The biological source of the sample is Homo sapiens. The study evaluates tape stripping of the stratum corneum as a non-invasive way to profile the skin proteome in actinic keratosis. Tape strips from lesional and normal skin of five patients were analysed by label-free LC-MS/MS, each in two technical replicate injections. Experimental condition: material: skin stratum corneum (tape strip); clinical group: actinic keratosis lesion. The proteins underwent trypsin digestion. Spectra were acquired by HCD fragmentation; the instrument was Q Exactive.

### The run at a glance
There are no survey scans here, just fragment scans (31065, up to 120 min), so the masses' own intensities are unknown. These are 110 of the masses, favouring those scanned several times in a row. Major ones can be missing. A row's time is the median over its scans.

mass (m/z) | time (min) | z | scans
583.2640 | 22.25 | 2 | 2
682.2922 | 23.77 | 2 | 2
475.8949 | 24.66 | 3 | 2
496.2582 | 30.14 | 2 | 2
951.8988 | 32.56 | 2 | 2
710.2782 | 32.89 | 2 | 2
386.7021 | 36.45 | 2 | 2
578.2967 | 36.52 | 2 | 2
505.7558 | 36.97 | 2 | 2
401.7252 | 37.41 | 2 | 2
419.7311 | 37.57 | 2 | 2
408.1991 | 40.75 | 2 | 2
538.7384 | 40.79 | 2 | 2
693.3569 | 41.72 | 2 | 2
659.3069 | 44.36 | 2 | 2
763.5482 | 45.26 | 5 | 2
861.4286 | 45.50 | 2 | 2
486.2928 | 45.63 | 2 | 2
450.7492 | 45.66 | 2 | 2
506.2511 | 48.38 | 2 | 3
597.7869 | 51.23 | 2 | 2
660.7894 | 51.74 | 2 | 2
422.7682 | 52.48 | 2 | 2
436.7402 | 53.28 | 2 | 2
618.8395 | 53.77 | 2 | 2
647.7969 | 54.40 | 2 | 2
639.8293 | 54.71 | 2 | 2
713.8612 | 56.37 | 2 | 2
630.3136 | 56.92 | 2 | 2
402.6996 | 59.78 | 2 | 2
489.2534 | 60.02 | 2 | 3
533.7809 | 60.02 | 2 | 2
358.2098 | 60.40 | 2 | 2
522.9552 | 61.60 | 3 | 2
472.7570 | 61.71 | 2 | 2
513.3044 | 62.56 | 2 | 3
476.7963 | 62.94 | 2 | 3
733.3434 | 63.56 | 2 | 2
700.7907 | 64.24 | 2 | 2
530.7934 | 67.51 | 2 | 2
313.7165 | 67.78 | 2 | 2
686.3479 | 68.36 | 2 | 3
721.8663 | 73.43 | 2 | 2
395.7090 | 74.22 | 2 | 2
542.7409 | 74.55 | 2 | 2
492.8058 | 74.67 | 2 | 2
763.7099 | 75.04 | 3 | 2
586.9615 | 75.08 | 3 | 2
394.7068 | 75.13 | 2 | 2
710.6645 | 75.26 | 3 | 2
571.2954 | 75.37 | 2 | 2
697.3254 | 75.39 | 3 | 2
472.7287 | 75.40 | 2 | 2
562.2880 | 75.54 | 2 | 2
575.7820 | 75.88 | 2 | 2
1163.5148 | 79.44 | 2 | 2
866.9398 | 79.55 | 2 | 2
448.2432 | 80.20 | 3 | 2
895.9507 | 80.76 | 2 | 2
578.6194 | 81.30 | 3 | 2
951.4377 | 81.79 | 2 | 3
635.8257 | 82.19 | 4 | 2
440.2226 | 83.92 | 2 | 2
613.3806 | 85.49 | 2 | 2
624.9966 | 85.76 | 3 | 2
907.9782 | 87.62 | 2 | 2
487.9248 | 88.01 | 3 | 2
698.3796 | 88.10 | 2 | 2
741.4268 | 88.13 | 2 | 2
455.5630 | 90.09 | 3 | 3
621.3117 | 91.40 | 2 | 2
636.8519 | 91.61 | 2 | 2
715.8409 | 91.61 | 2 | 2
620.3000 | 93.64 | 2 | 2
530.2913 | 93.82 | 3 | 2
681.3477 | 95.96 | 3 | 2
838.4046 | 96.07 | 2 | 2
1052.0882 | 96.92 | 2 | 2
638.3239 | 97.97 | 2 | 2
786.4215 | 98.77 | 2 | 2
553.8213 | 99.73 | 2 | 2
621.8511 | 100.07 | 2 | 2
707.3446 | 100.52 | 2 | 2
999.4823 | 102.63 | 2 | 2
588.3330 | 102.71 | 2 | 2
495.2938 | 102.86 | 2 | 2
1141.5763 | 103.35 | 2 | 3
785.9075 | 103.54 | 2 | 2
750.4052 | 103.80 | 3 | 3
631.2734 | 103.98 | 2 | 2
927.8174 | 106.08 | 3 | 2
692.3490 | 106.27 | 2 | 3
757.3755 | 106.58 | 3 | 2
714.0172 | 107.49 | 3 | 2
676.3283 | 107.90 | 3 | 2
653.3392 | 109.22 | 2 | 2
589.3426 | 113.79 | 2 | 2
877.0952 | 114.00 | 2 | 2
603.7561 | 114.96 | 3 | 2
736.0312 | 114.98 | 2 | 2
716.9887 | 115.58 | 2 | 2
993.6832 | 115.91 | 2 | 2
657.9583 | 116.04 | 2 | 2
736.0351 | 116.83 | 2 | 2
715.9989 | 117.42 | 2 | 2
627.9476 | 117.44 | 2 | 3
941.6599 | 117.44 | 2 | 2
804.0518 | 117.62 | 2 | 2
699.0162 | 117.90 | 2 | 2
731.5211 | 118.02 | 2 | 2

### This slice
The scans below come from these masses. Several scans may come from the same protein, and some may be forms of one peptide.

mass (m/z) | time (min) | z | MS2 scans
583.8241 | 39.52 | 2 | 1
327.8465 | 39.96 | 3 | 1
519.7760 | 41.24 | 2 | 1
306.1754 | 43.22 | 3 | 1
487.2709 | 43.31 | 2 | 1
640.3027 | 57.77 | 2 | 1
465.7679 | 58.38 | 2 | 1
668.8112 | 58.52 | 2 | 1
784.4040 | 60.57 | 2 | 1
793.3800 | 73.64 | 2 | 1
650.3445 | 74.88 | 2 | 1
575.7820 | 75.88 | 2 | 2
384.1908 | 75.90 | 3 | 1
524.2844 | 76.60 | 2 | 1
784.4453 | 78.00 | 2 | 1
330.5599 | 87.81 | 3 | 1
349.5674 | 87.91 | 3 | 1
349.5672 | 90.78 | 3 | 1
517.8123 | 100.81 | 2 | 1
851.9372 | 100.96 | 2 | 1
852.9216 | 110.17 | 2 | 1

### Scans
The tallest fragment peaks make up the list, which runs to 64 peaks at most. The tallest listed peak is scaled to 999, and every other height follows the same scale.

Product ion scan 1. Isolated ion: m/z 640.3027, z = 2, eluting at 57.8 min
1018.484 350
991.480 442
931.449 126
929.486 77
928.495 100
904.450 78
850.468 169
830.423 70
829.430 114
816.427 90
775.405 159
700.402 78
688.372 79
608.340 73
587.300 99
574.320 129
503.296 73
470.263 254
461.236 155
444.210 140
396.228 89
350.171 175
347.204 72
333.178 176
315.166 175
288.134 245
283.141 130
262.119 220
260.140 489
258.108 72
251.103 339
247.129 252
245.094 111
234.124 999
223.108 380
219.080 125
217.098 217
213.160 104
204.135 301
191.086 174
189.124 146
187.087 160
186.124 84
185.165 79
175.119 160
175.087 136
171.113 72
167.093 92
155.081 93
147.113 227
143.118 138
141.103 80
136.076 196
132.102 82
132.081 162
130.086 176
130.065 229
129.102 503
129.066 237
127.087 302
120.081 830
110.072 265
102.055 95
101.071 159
Peak labels: y_1 147.11, y_2 204.14, y_3 333.18, y_4 461.24, y_5 574.32, y_7 816.43, y_8 931.45, y_9 1018.48, b_2 262.12, y_1-H2O 129.10, y_1-NH3 130.09, y_2-H2O 186.12, y_3-H2O 315.17, y_4-NH3 444.21, b_2-NH3 245.09, a_2 234.12, imm. Q 101.07, imm. E 102.06, imm. F 120.08
Leading candidate: NFSDNQLQEGK
Confidence: almost certain
Protein: Transgelin-2 (TAGLN2, P37802)

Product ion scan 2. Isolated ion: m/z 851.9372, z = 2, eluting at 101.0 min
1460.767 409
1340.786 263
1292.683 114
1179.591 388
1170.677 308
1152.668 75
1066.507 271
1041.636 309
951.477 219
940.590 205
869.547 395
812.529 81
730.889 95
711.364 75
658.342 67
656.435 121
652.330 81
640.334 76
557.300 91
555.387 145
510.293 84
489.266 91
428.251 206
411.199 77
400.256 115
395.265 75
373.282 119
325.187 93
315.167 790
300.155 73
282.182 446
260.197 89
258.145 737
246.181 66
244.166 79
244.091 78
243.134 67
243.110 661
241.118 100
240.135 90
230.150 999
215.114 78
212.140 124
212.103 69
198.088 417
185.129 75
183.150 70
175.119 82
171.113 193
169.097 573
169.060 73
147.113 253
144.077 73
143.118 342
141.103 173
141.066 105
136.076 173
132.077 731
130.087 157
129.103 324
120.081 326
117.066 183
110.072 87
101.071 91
Peak labels: y_1 147.11, y_2 246.18, y_4 489.27, y_5 652.33, y_8 951.48, y_9 1066.51, y_10 1179.59, y_11 1292.68, y_13 1460.77, y_13++ 730.89, b_2 243.11, b_4 411.20, y_1-H2O 129.10, y_1-NH3 130.09, a_2 215.11, internal PAI 282.18, internal GEL 300.16, internal PAII 395.27, internal PAIID 510.29, imm. Q 101.07, imm. Y 136.08
Leading candidate: (+57.02)-GQPAIIDGELYNEVK
Confidence: more likely than not
Protein: Nuclear migration protein nudC (NUDC, Q9Y266), if the peptide is right

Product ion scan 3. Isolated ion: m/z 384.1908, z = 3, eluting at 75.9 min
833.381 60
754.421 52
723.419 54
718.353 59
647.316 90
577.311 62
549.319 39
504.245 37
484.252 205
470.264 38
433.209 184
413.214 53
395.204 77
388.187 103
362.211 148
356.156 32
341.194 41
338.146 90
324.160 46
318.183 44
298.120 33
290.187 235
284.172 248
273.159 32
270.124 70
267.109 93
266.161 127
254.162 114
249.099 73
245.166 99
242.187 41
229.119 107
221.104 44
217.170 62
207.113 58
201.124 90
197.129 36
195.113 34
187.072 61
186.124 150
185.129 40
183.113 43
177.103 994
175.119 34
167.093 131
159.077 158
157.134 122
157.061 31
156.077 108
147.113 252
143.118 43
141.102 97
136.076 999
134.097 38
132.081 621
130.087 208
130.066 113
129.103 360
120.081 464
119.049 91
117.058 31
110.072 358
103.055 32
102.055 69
Peak labels: y_1 147.11, y_2 284.17, y_3 413.21, y_3++ 207.11, y_4 484.25, y_5 647.32, y_5++ 324.16, y_6 718.35, y_7 833.38, b_2 318.18, b_3 433.21, b_4 504.25, y_1-H2O 129.10, y_1-NH3 130.09, y_2-H2O 266.16, y_3-H2O 395.20, a_1 177.10, a_2 290.19, internal DA-CO 159.08, internal DA 187.07, internal LD-CO 201.12, internal LD 229.12, internal EH-H2O 249.10, internal EH 267.11, internal AEH 338.15, imm. E 102.06, imm. H 110.07, imm. F 120.08, imm. Y 136.08
Leading candidate: (+57.02)-FLDAYAEHK
Confidence: more likely than not
Protein: Lysosomal acid glucosylceramidase (GBA1, P04062), if the peptide is right

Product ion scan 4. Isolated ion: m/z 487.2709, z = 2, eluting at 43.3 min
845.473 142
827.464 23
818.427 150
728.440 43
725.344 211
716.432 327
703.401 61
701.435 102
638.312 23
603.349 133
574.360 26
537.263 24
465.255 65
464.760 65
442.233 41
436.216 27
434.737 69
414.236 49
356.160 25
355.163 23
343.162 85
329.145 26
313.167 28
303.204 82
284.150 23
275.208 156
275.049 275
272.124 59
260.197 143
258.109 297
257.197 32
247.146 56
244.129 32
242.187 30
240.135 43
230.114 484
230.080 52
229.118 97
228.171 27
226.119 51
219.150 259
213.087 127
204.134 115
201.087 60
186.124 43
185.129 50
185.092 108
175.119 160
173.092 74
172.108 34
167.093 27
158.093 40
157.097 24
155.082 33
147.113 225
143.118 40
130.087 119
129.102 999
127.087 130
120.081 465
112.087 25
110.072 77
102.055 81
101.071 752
Peak labels: y_1 147.11, y_2 275.21, y_5 603.35, y_6 716.43, y_7 845.47, b_2 258.11, y_1-H2O 129.10, y_1-NH3 130.09, y_2-H2O 257.20, y_7-H2O 827.46, y_7-H2O++ 414.24, a_1 101.07, a_2 230.11, internal DNV 329.15, internal IDN 343.16, internal IDNV 442.23, imm. E 102.06
Leading candidate: (+57.02)-AEIDNVKK
Confidence: highly likely
Protein: Keratin, type II cytoskeletal 5 (KRT5, P13647) (or a close relative)

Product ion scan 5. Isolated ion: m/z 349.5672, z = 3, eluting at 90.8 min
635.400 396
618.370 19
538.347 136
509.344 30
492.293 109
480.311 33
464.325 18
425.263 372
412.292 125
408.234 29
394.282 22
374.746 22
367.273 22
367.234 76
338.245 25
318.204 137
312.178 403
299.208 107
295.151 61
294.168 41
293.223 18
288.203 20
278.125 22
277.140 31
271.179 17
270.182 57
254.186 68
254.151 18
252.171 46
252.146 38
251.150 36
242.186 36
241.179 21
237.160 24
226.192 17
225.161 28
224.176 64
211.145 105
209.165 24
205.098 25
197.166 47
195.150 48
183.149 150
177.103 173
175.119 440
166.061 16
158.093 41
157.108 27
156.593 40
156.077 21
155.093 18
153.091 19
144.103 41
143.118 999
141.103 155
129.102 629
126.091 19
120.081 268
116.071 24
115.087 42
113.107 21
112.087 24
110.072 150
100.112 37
Peak labels: y_1 175.12, y_2 312.18, y_2++ 156.59, y_3 425.26, y_4 538.35, y_5 635.40, y_5++ 318.20, y_6++ 374.75, b_2 299.21, b_3 412.29, b_4 509.34, y_1-H2O 157.11, y_1-NH3 158.09, y_2-H2O 294.17, y_2-NH3 295.15, y_3-NH3 408.23, y_5-NH3 618.37, b_2-H2O++ 141.10, b_3-H2O 394.28, a_1 143.12, internal IP-CO 183.15, internal IP 211.15, internal KI 242.19, internal IH 251.15, imm. H 110.07, imm. R-NH3 112.09
Leading candidate: (+57.02)-LKIPLIHR
Confidence: more likely than not
Protein: Lysosomal acid glucosylceramidase (GBA1, P04062), if the peptide is right

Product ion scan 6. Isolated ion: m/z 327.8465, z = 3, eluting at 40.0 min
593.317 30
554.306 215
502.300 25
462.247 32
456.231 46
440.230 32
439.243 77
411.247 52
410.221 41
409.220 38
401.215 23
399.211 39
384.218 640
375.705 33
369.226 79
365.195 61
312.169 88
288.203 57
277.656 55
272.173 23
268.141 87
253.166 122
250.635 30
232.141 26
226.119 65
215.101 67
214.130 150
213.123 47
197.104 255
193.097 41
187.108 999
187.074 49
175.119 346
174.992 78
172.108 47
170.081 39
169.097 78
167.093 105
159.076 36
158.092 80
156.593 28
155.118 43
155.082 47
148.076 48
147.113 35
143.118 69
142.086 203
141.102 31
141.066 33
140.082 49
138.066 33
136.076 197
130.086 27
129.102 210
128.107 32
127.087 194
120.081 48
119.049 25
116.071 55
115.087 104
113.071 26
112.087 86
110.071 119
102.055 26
Peak labels: y_1 175.12, y_2 232.14, y_5 554.31, y_5++ 277.66, y_7++ 384.22, b_2 215.10, y_1-NH3 158.09, y_2-H2O 214.13, y_3-NH3 312.17, y_4-H2O 439.24, y_4-NH3 440.23, a_2 187.11, internal PG-CO 127.09, internal PG 155.08, internal PQ 226.12, imm. R-NH3 112.09
Leading candidate: DVGRPQPGR
Confidence: almost certain
Protein: Transgelin-2 (TAGLN2, P37802)

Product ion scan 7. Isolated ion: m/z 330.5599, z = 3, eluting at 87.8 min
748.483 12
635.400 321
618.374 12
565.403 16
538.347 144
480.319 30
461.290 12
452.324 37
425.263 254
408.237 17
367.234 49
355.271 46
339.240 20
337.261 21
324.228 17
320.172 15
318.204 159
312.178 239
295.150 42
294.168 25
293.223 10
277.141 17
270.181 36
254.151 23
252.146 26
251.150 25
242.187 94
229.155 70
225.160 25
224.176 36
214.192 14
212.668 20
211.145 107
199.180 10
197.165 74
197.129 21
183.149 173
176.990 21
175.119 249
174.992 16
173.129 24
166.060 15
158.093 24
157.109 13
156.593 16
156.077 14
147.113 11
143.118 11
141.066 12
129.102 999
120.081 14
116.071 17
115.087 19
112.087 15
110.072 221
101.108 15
Peak labels: y_1 175.12, y_2 312.18, y_2++ 156.59, y_3 425.26, y_4 538.35, y_5 635.40, y_5++ 318.20, y_6 748.48, b_2 242.19, b_3 355.27, b_4 452.32, b_5 565.40, y_1-H2O 157.11, y_1-NH3 158.09, y_2-H2O 294.17, y_2-NH3 295.15, y_3-NH3 408.24, y_5-NH3 618.37, b_2-H2O 224.18, b_2-NH3 225.16, b_3-H2O 337.26, a_2 214.19, internal IP-CO 183.15, internal IP 211.15, internal IH 251.15, internal IPL 324.23, internal KIP 339.24, internal PLIH 461.29, imm. K 101.11, imm. H 110.07, imm. R-NH3 112.09
Leading candidate: LKIPLIHR
Confidence: almost certain
Protein: Lysosomal acid glucosylceramidase (GBA1, P04062)

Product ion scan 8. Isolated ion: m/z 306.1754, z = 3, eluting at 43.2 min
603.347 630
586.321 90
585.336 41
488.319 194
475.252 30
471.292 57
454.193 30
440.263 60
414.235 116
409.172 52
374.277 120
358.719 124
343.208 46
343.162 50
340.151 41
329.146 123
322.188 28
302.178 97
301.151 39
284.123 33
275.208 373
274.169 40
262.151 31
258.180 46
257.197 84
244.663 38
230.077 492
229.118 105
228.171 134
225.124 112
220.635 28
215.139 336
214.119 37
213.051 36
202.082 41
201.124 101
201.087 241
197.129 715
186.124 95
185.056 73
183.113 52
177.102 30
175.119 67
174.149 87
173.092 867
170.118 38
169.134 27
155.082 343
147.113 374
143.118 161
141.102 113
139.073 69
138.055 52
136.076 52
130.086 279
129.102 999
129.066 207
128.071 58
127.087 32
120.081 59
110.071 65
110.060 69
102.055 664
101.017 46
Compared with scan 4, the neutral mass is about 57.02 Da lighter. The peaks in common include that scan's y_1, y_2 and y_5. Shifted by that mass: that scan's b_2 to 201.09.
Peak labels: y_1 147.11, y_2 275.21, y_3 374.28, y_4 488.32, y_4++ 244.66, y_5 603.35, y_5++ 302.18, y_6++ 358.72, b_2 201.09, y_1-H2O 129.10, y_1-NH3 130.09, y_2-H2O 257.20, y_2-NH3 258.18, y_4-NH3 471.29, y_5-H2O 585.34, y_5-NH3 586.32, y_7-H2O++ 414.24, a_2 173.09, internal DNV 329.15, internal IDN 343.16, imm. E 102.06
Leading candidate: AEIDNVKK
Confidence: almost certain
Protein: Keratin, type II cytoskeletal 5 (KRT5, P13647) (or a close relative)

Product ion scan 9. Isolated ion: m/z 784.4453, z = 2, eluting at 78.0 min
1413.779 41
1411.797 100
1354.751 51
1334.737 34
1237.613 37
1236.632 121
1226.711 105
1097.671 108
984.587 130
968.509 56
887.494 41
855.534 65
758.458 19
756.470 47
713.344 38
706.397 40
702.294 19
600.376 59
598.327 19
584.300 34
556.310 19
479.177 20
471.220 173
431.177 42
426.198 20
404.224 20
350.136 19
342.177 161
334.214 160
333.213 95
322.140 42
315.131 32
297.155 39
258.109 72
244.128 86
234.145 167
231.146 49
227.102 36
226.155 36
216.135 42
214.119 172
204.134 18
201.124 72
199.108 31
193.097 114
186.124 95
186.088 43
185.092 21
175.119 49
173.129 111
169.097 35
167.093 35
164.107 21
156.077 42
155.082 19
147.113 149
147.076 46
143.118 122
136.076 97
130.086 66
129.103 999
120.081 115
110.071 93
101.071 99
Peak labels: y_1 147.11, y_2 234.15, y_3 333.21, y_6 600.38, y_7 756.47, y_8 855.53, y_9 984.59, y_10 1097.67, y_11 1226.71, y_12 1354.75, y_13 1411.80, y_13++ 706.40, b_2 214.12, b_3 342.18, b_4 471.22, b_5 584.30, b_6 713.34, b_8 968.51, b_12 1334.74, y_1-NH3 130.09, y_2-H2O 216.14, a_1 129.10, a_2 186.12, a_5 556.31, internal PG 155.08, internal GQ 186.09, internal QE 258.11, internal GQE 315.13, imm. Q 101.07
Leading candidate: (+57.02)-VGQEIEVRPGIVSK
Confidence: highly likely
Protein: Eukaryotic translation initiation factor 2 subunit 3 (EIF2S3, P41091)

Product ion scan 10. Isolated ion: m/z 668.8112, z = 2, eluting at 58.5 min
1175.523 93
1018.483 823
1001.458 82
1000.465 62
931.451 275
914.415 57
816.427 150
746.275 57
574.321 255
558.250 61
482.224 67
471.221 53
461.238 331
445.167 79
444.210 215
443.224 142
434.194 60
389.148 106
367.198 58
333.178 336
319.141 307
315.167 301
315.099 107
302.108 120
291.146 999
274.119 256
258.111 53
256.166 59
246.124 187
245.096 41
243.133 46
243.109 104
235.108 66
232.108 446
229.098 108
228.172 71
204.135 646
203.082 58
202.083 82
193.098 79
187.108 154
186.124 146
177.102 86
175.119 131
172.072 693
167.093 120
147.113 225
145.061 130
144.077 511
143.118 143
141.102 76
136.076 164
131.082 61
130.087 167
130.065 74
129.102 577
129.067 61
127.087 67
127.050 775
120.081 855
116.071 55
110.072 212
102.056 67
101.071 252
Compared with scan 1, this peptide measures about 57.02 Da heavier. Recurring here: that scan's y_1, y_2, y_3, y_4, y_5, y_7, y_8 and y_9. Moved by the same mass: scan 1's b_2 to 319.14.
Peak labels: y_1 147.11, y_2 204.14, y_3 333.18, y_4 461.24, y_5 574.32, y_7 816.43, y_8 931.45, y_9 1018.48, b_1 172.07, b_2 319.14, y_1-H2O 129.10, y_1-NH3 130.09, y_2-H2O 186.12, y_2-NH3 187.11, y_3-H2O 315.17, y_4-H2O 443.22, y_4-NH3 444.21, y_9-H2O 1000.47, y_9-NH3 1001.46, b_3-NH3 389.15, b_6-NH3 746.28, a_1 144.08, a_2 291.15, internal FS 235.11, internal NQ 243.11, internal QE 258.11, internal SDNQ 445.17, internal DNQL 471.22, imm. Q 101.07, imm. E 102.06, imm. F 120.08
Leading candidate: (+57.02)-NFSDNQLQEGK
Confidence: highly likely
Protein: Transgelin-2 (TAGLN2, P37802)

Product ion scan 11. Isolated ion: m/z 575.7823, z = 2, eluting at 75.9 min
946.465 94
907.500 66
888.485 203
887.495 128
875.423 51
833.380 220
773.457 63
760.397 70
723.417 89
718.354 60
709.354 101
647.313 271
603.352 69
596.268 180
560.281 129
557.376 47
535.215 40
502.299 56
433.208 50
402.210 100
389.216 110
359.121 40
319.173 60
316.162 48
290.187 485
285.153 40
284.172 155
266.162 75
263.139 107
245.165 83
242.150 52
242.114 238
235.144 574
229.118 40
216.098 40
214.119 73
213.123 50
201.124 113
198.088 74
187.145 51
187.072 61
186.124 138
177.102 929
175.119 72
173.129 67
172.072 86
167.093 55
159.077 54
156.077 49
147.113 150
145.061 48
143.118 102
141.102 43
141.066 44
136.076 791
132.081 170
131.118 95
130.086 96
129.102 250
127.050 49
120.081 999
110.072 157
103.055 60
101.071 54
Peak labels: y_1 147.11, y_2 284.17, y_5 647.31, y_6 718.35, y_7 833.38, y_8 946.47, b_3 433.21, y_1-H2O 129.10, y_1-NH3 130.09, y_2-H2O 266.16, a_1 177.10, a_2 290.19, internal DA-CO 159.08, internal DA 187.07, internal LD-CO 201.12, internal LD 229.12, imm. H 110.07, imm. F 120.08, imm. Y 136.08
Leading candidate: (+57.02)-FLDAYAEHK
Confidence: more likely than not
Protein: Lysosomal acid glucosylceramidase (GBA1, P04062), if the peptide is right

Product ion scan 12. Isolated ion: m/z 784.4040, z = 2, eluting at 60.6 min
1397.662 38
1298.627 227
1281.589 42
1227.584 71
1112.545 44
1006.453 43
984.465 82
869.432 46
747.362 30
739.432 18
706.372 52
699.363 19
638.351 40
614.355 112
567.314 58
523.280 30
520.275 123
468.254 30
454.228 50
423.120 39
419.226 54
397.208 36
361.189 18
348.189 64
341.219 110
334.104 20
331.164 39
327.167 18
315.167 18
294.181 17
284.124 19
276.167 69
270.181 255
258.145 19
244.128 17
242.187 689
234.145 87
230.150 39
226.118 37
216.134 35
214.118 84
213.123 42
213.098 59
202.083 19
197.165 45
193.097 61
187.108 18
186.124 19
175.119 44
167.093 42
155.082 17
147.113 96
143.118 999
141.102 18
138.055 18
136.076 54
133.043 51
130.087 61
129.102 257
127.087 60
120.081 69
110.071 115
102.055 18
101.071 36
Peak labels: y_1 147.11, y_2 234.15, y_3 348.19, y_4 419.23, y_5 520.28, y_7 706.37, y_8 869.43, y_9 984.47, y_10 1112.55, y_11 1227.58, y_12 1298.63, b_2 270.18, b_3 341.22, b_6 699.36, y_1-H2O 129.10, y_1-NH3 130.09, y_2-H2O 216.13, y_3-NH3 331.16, y_12-NH3 1281.59, b_5-NH3 567.31, a_1 143.12, a_2 242.19, internal SV 187.11, internal NS 202.08, internal DK 244.13, internal ADK 315.17, imm. Y 136.08
Leading candidate: (+57.02)-IVADKDYSVTANSK
Confidence: more likely than not
Protein: L-lactate dehydrogenase B chain (LDHB, P07195), if the peptide is right

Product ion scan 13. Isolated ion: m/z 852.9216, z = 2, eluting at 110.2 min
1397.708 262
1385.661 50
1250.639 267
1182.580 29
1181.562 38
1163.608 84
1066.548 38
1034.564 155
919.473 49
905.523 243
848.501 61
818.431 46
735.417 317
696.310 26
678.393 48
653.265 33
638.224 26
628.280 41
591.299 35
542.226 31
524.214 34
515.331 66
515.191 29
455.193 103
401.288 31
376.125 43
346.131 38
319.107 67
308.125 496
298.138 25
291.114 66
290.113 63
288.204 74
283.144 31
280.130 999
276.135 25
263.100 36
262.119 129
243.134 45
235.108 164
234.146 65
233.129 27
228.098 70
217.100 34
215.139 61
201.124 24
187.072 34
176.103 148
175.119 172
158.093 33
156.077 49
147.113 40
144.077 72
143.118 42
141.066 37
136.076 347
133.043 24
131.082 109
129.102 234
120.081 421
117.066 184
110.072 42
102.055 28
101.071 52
Peak labels: y_1 175.12, y_2 288.20, y_3 401.29, y_4 515.33, y_5 678.39, y_6 735.42, y_7 848.50, y_8 905.52, y_9 1034.56, y_10 1163.61, y_11 1250.64, y_12 1397.71, b_2 308.13, b_3 455.19, b_4 542.23, y_1-NH3 158.09, b_2-H2O 290.11, b_4-H2O 524.21, a_1 117.07, a_2 280.13, internal EG 187.07, internal FS 235.11, imm. E 102.06, imm. F 120.08, imm. Y 136.08
Leading candidate: (+57.02)-SYFSEEGIGYNIIR
Confidence: less likely
Protein: Lysosomal acid glucosylceramidase (GBA1, P04062), if the peptide is right

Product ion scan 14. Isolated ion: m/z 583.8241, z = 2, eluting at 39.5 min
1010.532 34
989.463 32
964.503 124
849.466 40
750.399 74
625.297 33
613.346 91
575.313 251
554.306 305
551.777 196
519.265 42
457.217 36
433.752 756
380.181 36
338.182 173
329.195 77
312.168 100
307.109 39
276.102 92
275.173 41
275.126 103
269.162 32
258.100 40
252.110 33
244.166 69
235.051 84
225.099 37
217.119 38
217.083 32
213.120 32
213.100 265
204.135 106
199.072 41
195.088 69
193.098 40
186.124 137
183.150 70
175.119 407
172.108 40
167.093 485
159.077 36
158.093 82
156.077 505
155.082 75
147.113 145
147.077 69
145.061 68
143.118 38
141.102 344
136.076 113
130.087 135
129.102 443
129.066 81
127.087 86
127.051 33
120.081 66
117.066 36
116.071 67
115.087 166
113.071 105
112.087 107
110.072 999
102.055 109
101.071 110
Peak labels: y_1 175.12, y_3 329.20, y_5 554.31, y_8++ 433.75, b_1 186.12, b_5 613.35, y_1-NH3 158.09, y_3-NH3 312.17, y_7-NH3 750.40, y_8-NH3 849.47, y_9-NH3 964.50, precursor-NH3++ 575.31, imm. Q 101.07, imm. R-NH3 112.09
Leading candidate: (+57.02)-KDVGRPQPGR
Confidence: less likely
Protein: Transgelin-2 (TAGLN2, P37802), if the peptide is right

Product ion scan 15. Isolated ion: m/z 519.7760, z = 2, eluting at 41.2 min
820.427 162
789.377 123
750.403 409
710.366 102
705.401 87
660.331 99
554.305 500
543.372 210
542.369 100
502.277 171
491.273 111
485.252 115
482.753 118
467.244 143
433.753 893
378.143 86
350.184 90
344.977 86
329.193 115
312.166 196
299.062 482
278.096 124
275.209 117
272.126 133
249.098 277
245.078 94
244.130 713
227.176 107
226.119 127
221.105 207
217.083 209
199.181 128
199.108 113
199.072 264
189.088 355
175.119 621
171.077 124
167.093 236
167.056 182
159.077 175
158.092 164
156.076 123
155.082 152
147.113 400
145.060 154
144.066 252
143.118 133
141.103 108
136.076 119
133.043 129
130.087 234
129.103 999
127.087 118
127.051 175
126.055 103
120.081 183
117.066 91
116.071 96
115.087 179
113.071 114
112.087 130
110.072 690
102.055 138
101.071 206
Against scan 6, the neutral mass is about 57.02 Da heavier. Shared peaks include that scan's y_1 and y_5. Moved by the same mass: that scan's b_2 to 272.13.
Peak labels: y_1 175.12, y_3 329.19, y_5 554.31, y_8++ 433.75, b_2 272.13, b_4 485.25, b_6 710.37, y_1-NH3 158.09, y_3-NH3 312.17, y_7-NH3 750.40, b_4-H2O 467.24, a_1 145.06, a_2 244.13, imm. Q 101.07, imm. R-NH3 112.09
Leading candidate: (+57.02)-DVGRPQPGR
Confidence: more likely than not
Runners-up: D(+57.02)VGRPQPGR (less likely)
Localization is not certain.
Protein: Transgelin-2 (TAGLN2, P37802)

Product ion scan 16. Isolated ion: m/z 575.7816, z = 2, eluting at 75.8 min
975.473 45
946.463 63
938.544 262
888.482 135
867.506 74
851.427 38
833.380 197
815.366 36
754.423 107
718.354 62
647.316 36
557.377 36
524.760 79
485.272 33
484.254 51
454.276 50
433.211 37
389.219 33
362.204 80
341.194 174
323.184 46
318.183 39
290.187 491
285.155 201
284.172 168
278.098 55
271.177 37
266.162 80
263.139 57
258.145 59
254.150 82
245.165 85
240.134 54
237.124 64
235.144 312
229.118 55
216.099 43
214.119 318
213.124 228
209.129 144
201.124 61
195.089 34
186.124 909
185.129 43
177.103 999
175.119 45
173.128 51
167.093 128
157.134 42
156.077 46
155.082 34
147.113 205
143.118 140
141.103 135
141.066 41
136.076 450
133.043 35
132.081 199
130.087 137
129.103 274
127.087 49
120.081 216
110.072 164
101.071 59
Peak labels: y_1 147.11, y_2 284.17, y_4 484.25, y_5 647.32, y_6 718.35, y_7 833.38, y_8 946.46, b_2 318.18, b_3 433.21, y_1-H2O 129.10, y_1-NH3 130.09, y_2-H2O 266.16, y_7-H2O 815.37, a_1 177.10, a_2 290.19, imm. H 110.07, imm. F 120.08, imm. Y 136.08
Leading candidate: (+57.02)-FLDAYAEHK
Confidence: more likely than not
Protein: Lysosomal acid glucosylceramidase (GBA1, P04062), if the peptide is right

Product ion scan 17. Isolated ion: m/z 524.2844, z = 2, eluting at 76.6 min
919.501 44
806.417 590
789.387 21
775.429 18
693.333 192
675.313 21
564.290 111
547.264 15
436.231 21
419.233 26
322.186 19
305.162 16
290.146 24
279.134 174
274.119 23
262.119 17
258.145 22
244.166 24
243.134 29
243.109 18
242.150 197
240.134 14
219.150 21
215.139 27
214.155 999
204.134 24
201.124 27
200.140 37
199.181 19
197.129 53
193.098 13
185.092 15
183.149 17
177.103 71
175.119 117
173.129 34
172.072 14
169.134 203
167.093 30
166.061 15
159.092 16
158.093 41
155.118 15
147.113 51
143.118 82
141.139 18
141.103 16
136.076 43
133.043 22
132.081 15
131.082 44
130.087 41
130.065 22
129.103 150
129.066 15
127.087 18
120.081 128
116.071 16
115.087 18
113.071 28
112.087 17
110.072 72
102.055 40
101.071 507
Peak labels: y_1 175.12, y_2 322.19, y_3 436.23, y_4 564.29, y_5 693.33, y_6 806.42, y_7 919.50, b_1 129.07, b_2 242.15, y_1-NH3 158.09, y_2-NH3 305.16, y_4-NH3 547.26, y_6-NH3 789.39, a_1 101.07, a_2 214.16, internal LE-CO 215.14, internal QN 243.11, internal LE 243.13, internal NF 262.12, imm. E 102.06, imm. R-NH3 112.09, imm. F 120.08
Leading candidate: (+57.02)-AILEQNFR
Confidence: highly likely
Protein: Tripartite motif-containing protein 29 (TRIM29, Q14134)

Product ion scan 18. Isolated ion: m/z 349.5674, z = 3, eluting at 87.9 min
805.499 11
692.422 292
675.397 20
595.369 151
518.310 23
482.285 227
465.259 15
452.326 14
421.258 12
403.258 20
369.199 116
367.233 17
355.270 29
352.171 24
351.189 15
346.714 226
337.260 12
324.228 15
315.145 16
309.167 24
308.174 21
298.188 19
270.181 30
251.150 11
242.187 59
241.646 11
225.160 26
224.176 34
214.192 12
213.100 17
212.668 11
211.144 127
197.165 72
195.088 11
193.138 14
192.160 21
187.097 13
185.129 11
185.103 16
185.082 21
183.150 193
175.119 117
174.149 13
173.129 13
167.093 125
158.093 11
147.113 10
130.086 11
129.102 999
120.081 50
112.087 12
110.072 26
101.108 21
Compared with scan 7, this peptide measures about 57.02 Da heavier. Shared peaks include that scan's b_2, b_3, b_4 and y_1. Moved by the same mass, divided by the ion's charge: that scan's y_2 to 369.20, y_2++ to 185.10, y_3 to 482.29, y_4 to 595.37, y_5 to 692.42.
Peak labels: y_1 175.12, y_2 369.20, y_2++ 185.10, y_3 482.29, y_3++ 241.65, y_4 595.37, y_4++ 298.19, y_5 692.42, y_5++ 346.71, y_6 805.50, y_6++ 403.26, b_2 242.19, b_3 355.27, b_4 452.33, y_1-NH3 158.09, y_2-H2O 351.19, y_2-NH3 352.17, y_3-NH3 465.26, y_5-NH3 675.40, b_2-H2O 224.18, b_2-NH3 225.16, b_3-H2O 337.26, a_2 214.19, internal IP-CO 183.15, internal IP 211.14, internal IH(+57.02) 308.17, internal IPL 324.23, internal LIH(+57.02) 421.26, internal PLIH(+57.02) 518.31, imm. K 101.11, imm. H 110.07, imm. R-NH3 112.09
Leading candidate: LKIPLIH(+57.02)R
Confidence: highly likely
Protein: Lysosomal acid glucosylceramidase (GBA1, P04062)

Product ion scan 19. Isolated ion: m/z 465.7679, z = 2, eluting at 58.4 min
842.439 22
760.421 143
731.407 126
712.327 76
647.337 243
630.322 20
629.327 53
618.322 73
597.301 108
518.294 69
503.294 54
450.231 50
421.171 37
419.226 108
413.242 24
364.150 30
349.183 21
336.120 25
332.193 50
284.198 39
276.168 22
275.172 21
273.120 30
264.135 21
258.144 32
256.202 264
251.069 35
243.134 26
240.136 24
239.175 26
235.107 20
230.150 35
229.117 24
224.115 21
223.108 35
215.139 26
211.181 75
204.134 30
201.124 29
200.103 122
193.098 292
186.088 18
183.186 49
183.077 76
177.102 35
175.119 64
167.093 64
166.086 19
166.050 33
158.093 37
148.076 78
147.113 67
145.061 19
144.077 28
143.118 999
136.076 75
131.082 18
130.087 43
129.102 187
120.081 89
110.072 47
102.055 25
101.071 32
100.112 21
Peak labels: y_1 147.11, y_2 275.17, y_3 332.19, y_4 419.23, y_5 518.29, y_6 647.34, y_7 760.42, b_2 284.20, b_3 413.24, y_1-H2O 129.10, y_1-NH3 130.09, y_2-NH3 258.14, y_6-H2O 629.33, a_1 143.12, a_2 256.20, internal SG 145.06, internal GQ-CO 158.09, internal GQ 186.09, internal EV-CO 201.12, internal IE-CO 215.14, internal EV 229.12, internal IE 243.13, internal SGQ 273.12, imm. Q 101.07, imm. E 102.06
Leading candidate: (+57.02)-IIEVSGQK
Confidence: highly likely
Protein: Ras-related protein Rab-14 (RAB14, P61106)

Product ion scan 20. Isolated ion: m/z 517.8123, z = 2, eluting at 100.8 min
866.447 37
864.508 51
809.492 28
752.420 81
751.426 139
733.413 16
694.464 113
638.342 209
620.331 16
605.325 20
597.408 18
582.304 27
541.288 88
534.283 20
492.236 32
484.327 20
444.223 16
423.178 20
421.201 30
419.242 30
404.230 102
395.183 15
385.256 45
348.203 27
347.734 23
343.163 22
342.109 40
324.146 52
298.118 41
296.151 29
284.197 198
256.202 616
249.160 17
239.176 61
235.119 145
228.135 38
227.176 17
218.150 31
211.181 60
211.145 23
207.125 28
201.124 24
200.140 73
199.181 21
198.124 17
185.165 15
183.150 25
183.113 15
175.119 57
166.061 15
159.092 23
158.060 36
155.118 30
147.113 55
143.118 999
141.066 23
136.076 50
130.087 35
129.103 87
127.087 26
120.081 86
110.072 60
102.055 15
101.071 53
Peak labels: y_1 147.11, y_2 218.15, y_3 404.23, y_4 541.29, y_5 638.34, y_6 751.43, y_7 864.51, b_2 284.20, y_1-H2O 129.10, y_1-NH3 130.09, y_2-H2O 200.14, y_2-NH3 201.12, a_1 143.12, a_2 256.20, internal LP-CO 183.15, internal LL-CO 199.18, internal PH-CO 207.13, internal LP 211.15, internal LL 227.18, internal PH 235.12, internal HW-CO 296.15, internal HW 324.15, internal LPH 348.20, internal HWA 395.18, internal PHW 421.20, internal PHWA 492.24, internal LPHW 534.28, imm. H 110.07, imm. W 159.09
Leading candidate: (+57.02)-LLLPHWAK
Confidence: highly likely
Protein: Lysosomal acid glucosylceramidase (GBA1, P04062)

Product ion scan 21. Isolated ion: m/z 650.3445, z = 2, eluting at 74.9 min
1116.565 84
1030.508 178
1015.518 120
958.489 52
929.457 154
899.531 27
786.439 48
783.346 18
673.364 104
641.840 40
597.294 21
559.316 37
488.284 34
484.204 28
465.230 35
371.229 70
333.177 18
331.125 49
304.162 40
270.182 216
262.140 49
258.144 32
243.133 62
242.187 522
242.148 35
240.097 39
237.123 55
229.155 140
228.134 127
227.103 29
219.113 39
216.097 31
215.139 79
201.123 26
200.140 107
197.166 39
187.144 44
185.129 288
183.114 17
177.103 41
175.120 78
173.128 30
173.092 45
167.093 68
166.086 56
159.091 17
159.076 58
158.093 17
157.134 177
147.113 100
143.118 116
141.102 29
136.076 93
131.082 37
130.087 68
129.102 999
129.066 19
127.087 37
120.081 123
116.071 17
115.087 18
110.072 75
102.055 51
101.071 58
Peak labels: y_1 147.11, y_2 262.14, y_3 333.18, y_8 929.46, y_8++ 465.23, y_9 1030.51, b_2 270.18, b_3 371.23, y_1-NH3 130.09, a_1 129.10, a_2 242.19, internal LA-CO 157.13, internal LA 185.13, internal LT-CO 187.14, internal LT 215.14, internal PE 227.10, internal QL 242.15, internal PEEQ 484.20, imm. Q 101.07, imm. E 102.06
Leading candidate: (+57.02)-VLTPEEQLADK
Confidence: more likely than not
Protein: Eukaryotic translation initiation factor 3 subunit J (EIF3J, O75822), if the peptide is right

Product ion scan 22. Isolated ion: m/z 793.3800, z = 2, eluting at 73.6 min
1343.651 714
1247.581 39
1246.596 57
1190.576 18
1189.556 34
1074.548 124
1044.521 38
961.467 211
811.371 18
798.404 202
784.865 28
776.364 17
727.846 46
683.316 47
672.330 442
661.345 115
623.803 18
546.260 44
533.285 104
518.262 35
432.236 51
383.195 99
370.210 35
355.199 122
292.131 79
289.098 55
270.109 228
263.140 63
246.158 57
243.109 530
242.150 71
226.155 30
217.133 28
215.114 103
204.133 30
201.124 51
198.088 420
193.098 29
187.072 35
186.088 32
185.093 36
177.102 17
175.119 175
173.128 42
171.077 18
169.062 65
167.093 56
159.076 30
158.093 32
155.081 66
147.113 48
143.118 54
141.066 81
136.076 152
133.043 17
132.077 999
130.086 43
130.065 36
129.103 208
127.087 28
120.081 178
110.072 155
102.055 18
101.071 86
Peak labels: y_1 175.12, y_2 246.16, y_3 432.24, y_4 533.29, y_5 661.35, y_6 798.40, y_7 961.47, y_8 1074.55, y_10 1246.60, y_10++ 623.80, y_11 1343.65, y_11++ 672.33, b_2 243.11, y_1-NH3 158.09, y_12-NH3++ 727.85, a_2 215.11, precursor-NH3++ 784.87, internal PG-CO 127.09, internal PG 155.08, internal PGD 270.11, internal PGDI 383.20, internal PGDIY 546.26, internal PGDIYH 683.32, imm. Q 101.07, imm. H 110.07, imm. Y 136.08
Leading candidate: (+57.02)-GQPGDIYHQTWAR
Confidence: more likely than not
Protein: Lysosomal acid glucosylceramidase (GBA1, P04062), if the peptide is right

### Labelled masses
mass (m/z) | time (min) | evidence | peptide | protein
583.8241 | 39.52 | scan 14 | (+57.02)-KDVGRPQPGR (only a guess) | TAGLN2, if the peptide is right
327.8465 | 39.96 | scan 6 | DVGRPQPGR | TAGLN2
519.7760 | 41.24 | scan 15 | (+57.02)-DVGRPQPGR (site uncertain) | TAGLN2
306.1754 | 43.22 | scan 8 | AEIDNVKK | KRT5 (or a close relative)
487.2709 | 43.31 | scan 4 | (+57.02)-AEIDNVKK | KRT5 (or a close relative)
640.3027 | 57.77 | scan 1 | NFSDNQLQEGK | TAGLN2
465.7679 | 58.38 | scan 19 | (+57.02)-IIEVSGQK | RAB14
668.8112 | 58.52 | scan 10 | (+57.02)-NFSDNQLQEGK | TAGLN2
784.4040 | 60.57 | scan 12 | (+57.02)-IVADKDYSVTANSK (uncertain) | LDHB, if the peptide is right
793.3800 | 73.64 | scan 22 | (+57.02)-GQPGDIYHQTWAR (uncertain) | GBA1, if the peptide is right
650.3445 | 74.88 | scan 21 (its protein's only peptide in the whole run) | (+57.02)-VLTPEEQLADK (uncertain) | EIF3J, if the peptide is right (rests on one peptide)
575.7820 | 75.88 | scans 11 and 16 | (+57.02)-FLDAYAEHK (uncertain) | GBA1, if the peptide is right
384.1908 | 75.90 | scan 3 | (+57.02)-FLDAYAEHK (uncertain) | GBA1, if the peptide is right
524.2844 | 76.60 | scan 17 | (+57.02)-AILEQNFR | TRIM29
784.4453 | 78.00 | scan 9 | (+57.02)-VGQEIEVRPGIVSK | EIF2S3
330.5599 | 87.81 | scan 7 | LKIPLIHR | GBA1
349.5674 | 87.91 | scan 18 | LKIPLIH(+57.02)R | GBA1
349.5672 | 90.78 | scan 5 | (+57.02)-LKIPLIHR (uncertain) | GBA1, if the peptide is right
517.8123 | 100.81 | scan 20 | (+57.02)-LLLPHWAK | GBA1
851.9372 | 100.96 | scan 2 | (+57.02)-GQPAIIDGELYNEVK (uncertain) | NUDC, if the peptide is right
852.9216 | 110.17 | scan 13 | (+57.02)-SYFSEEGIGYNIIR (only a guess) | GBA1, if the peptide is right

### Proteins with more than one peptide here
- Scans 1, 6, 10 and 15: 2 peptides of Transgelin-2 (TAGLN2, P37802). These scans cover residues 41-49 and 161-171 of its 199 residues. Scan 14 may belong here too.
- Scans 7, 18 and 20: 2 peptides of Lysosomal acid glucosylceramidase (GBA1, P04062). These scans cover residues 195-202 and 325-332 of its 536 residues. Scans 3, 5, 11, 13, 16 and 22 may belong here too.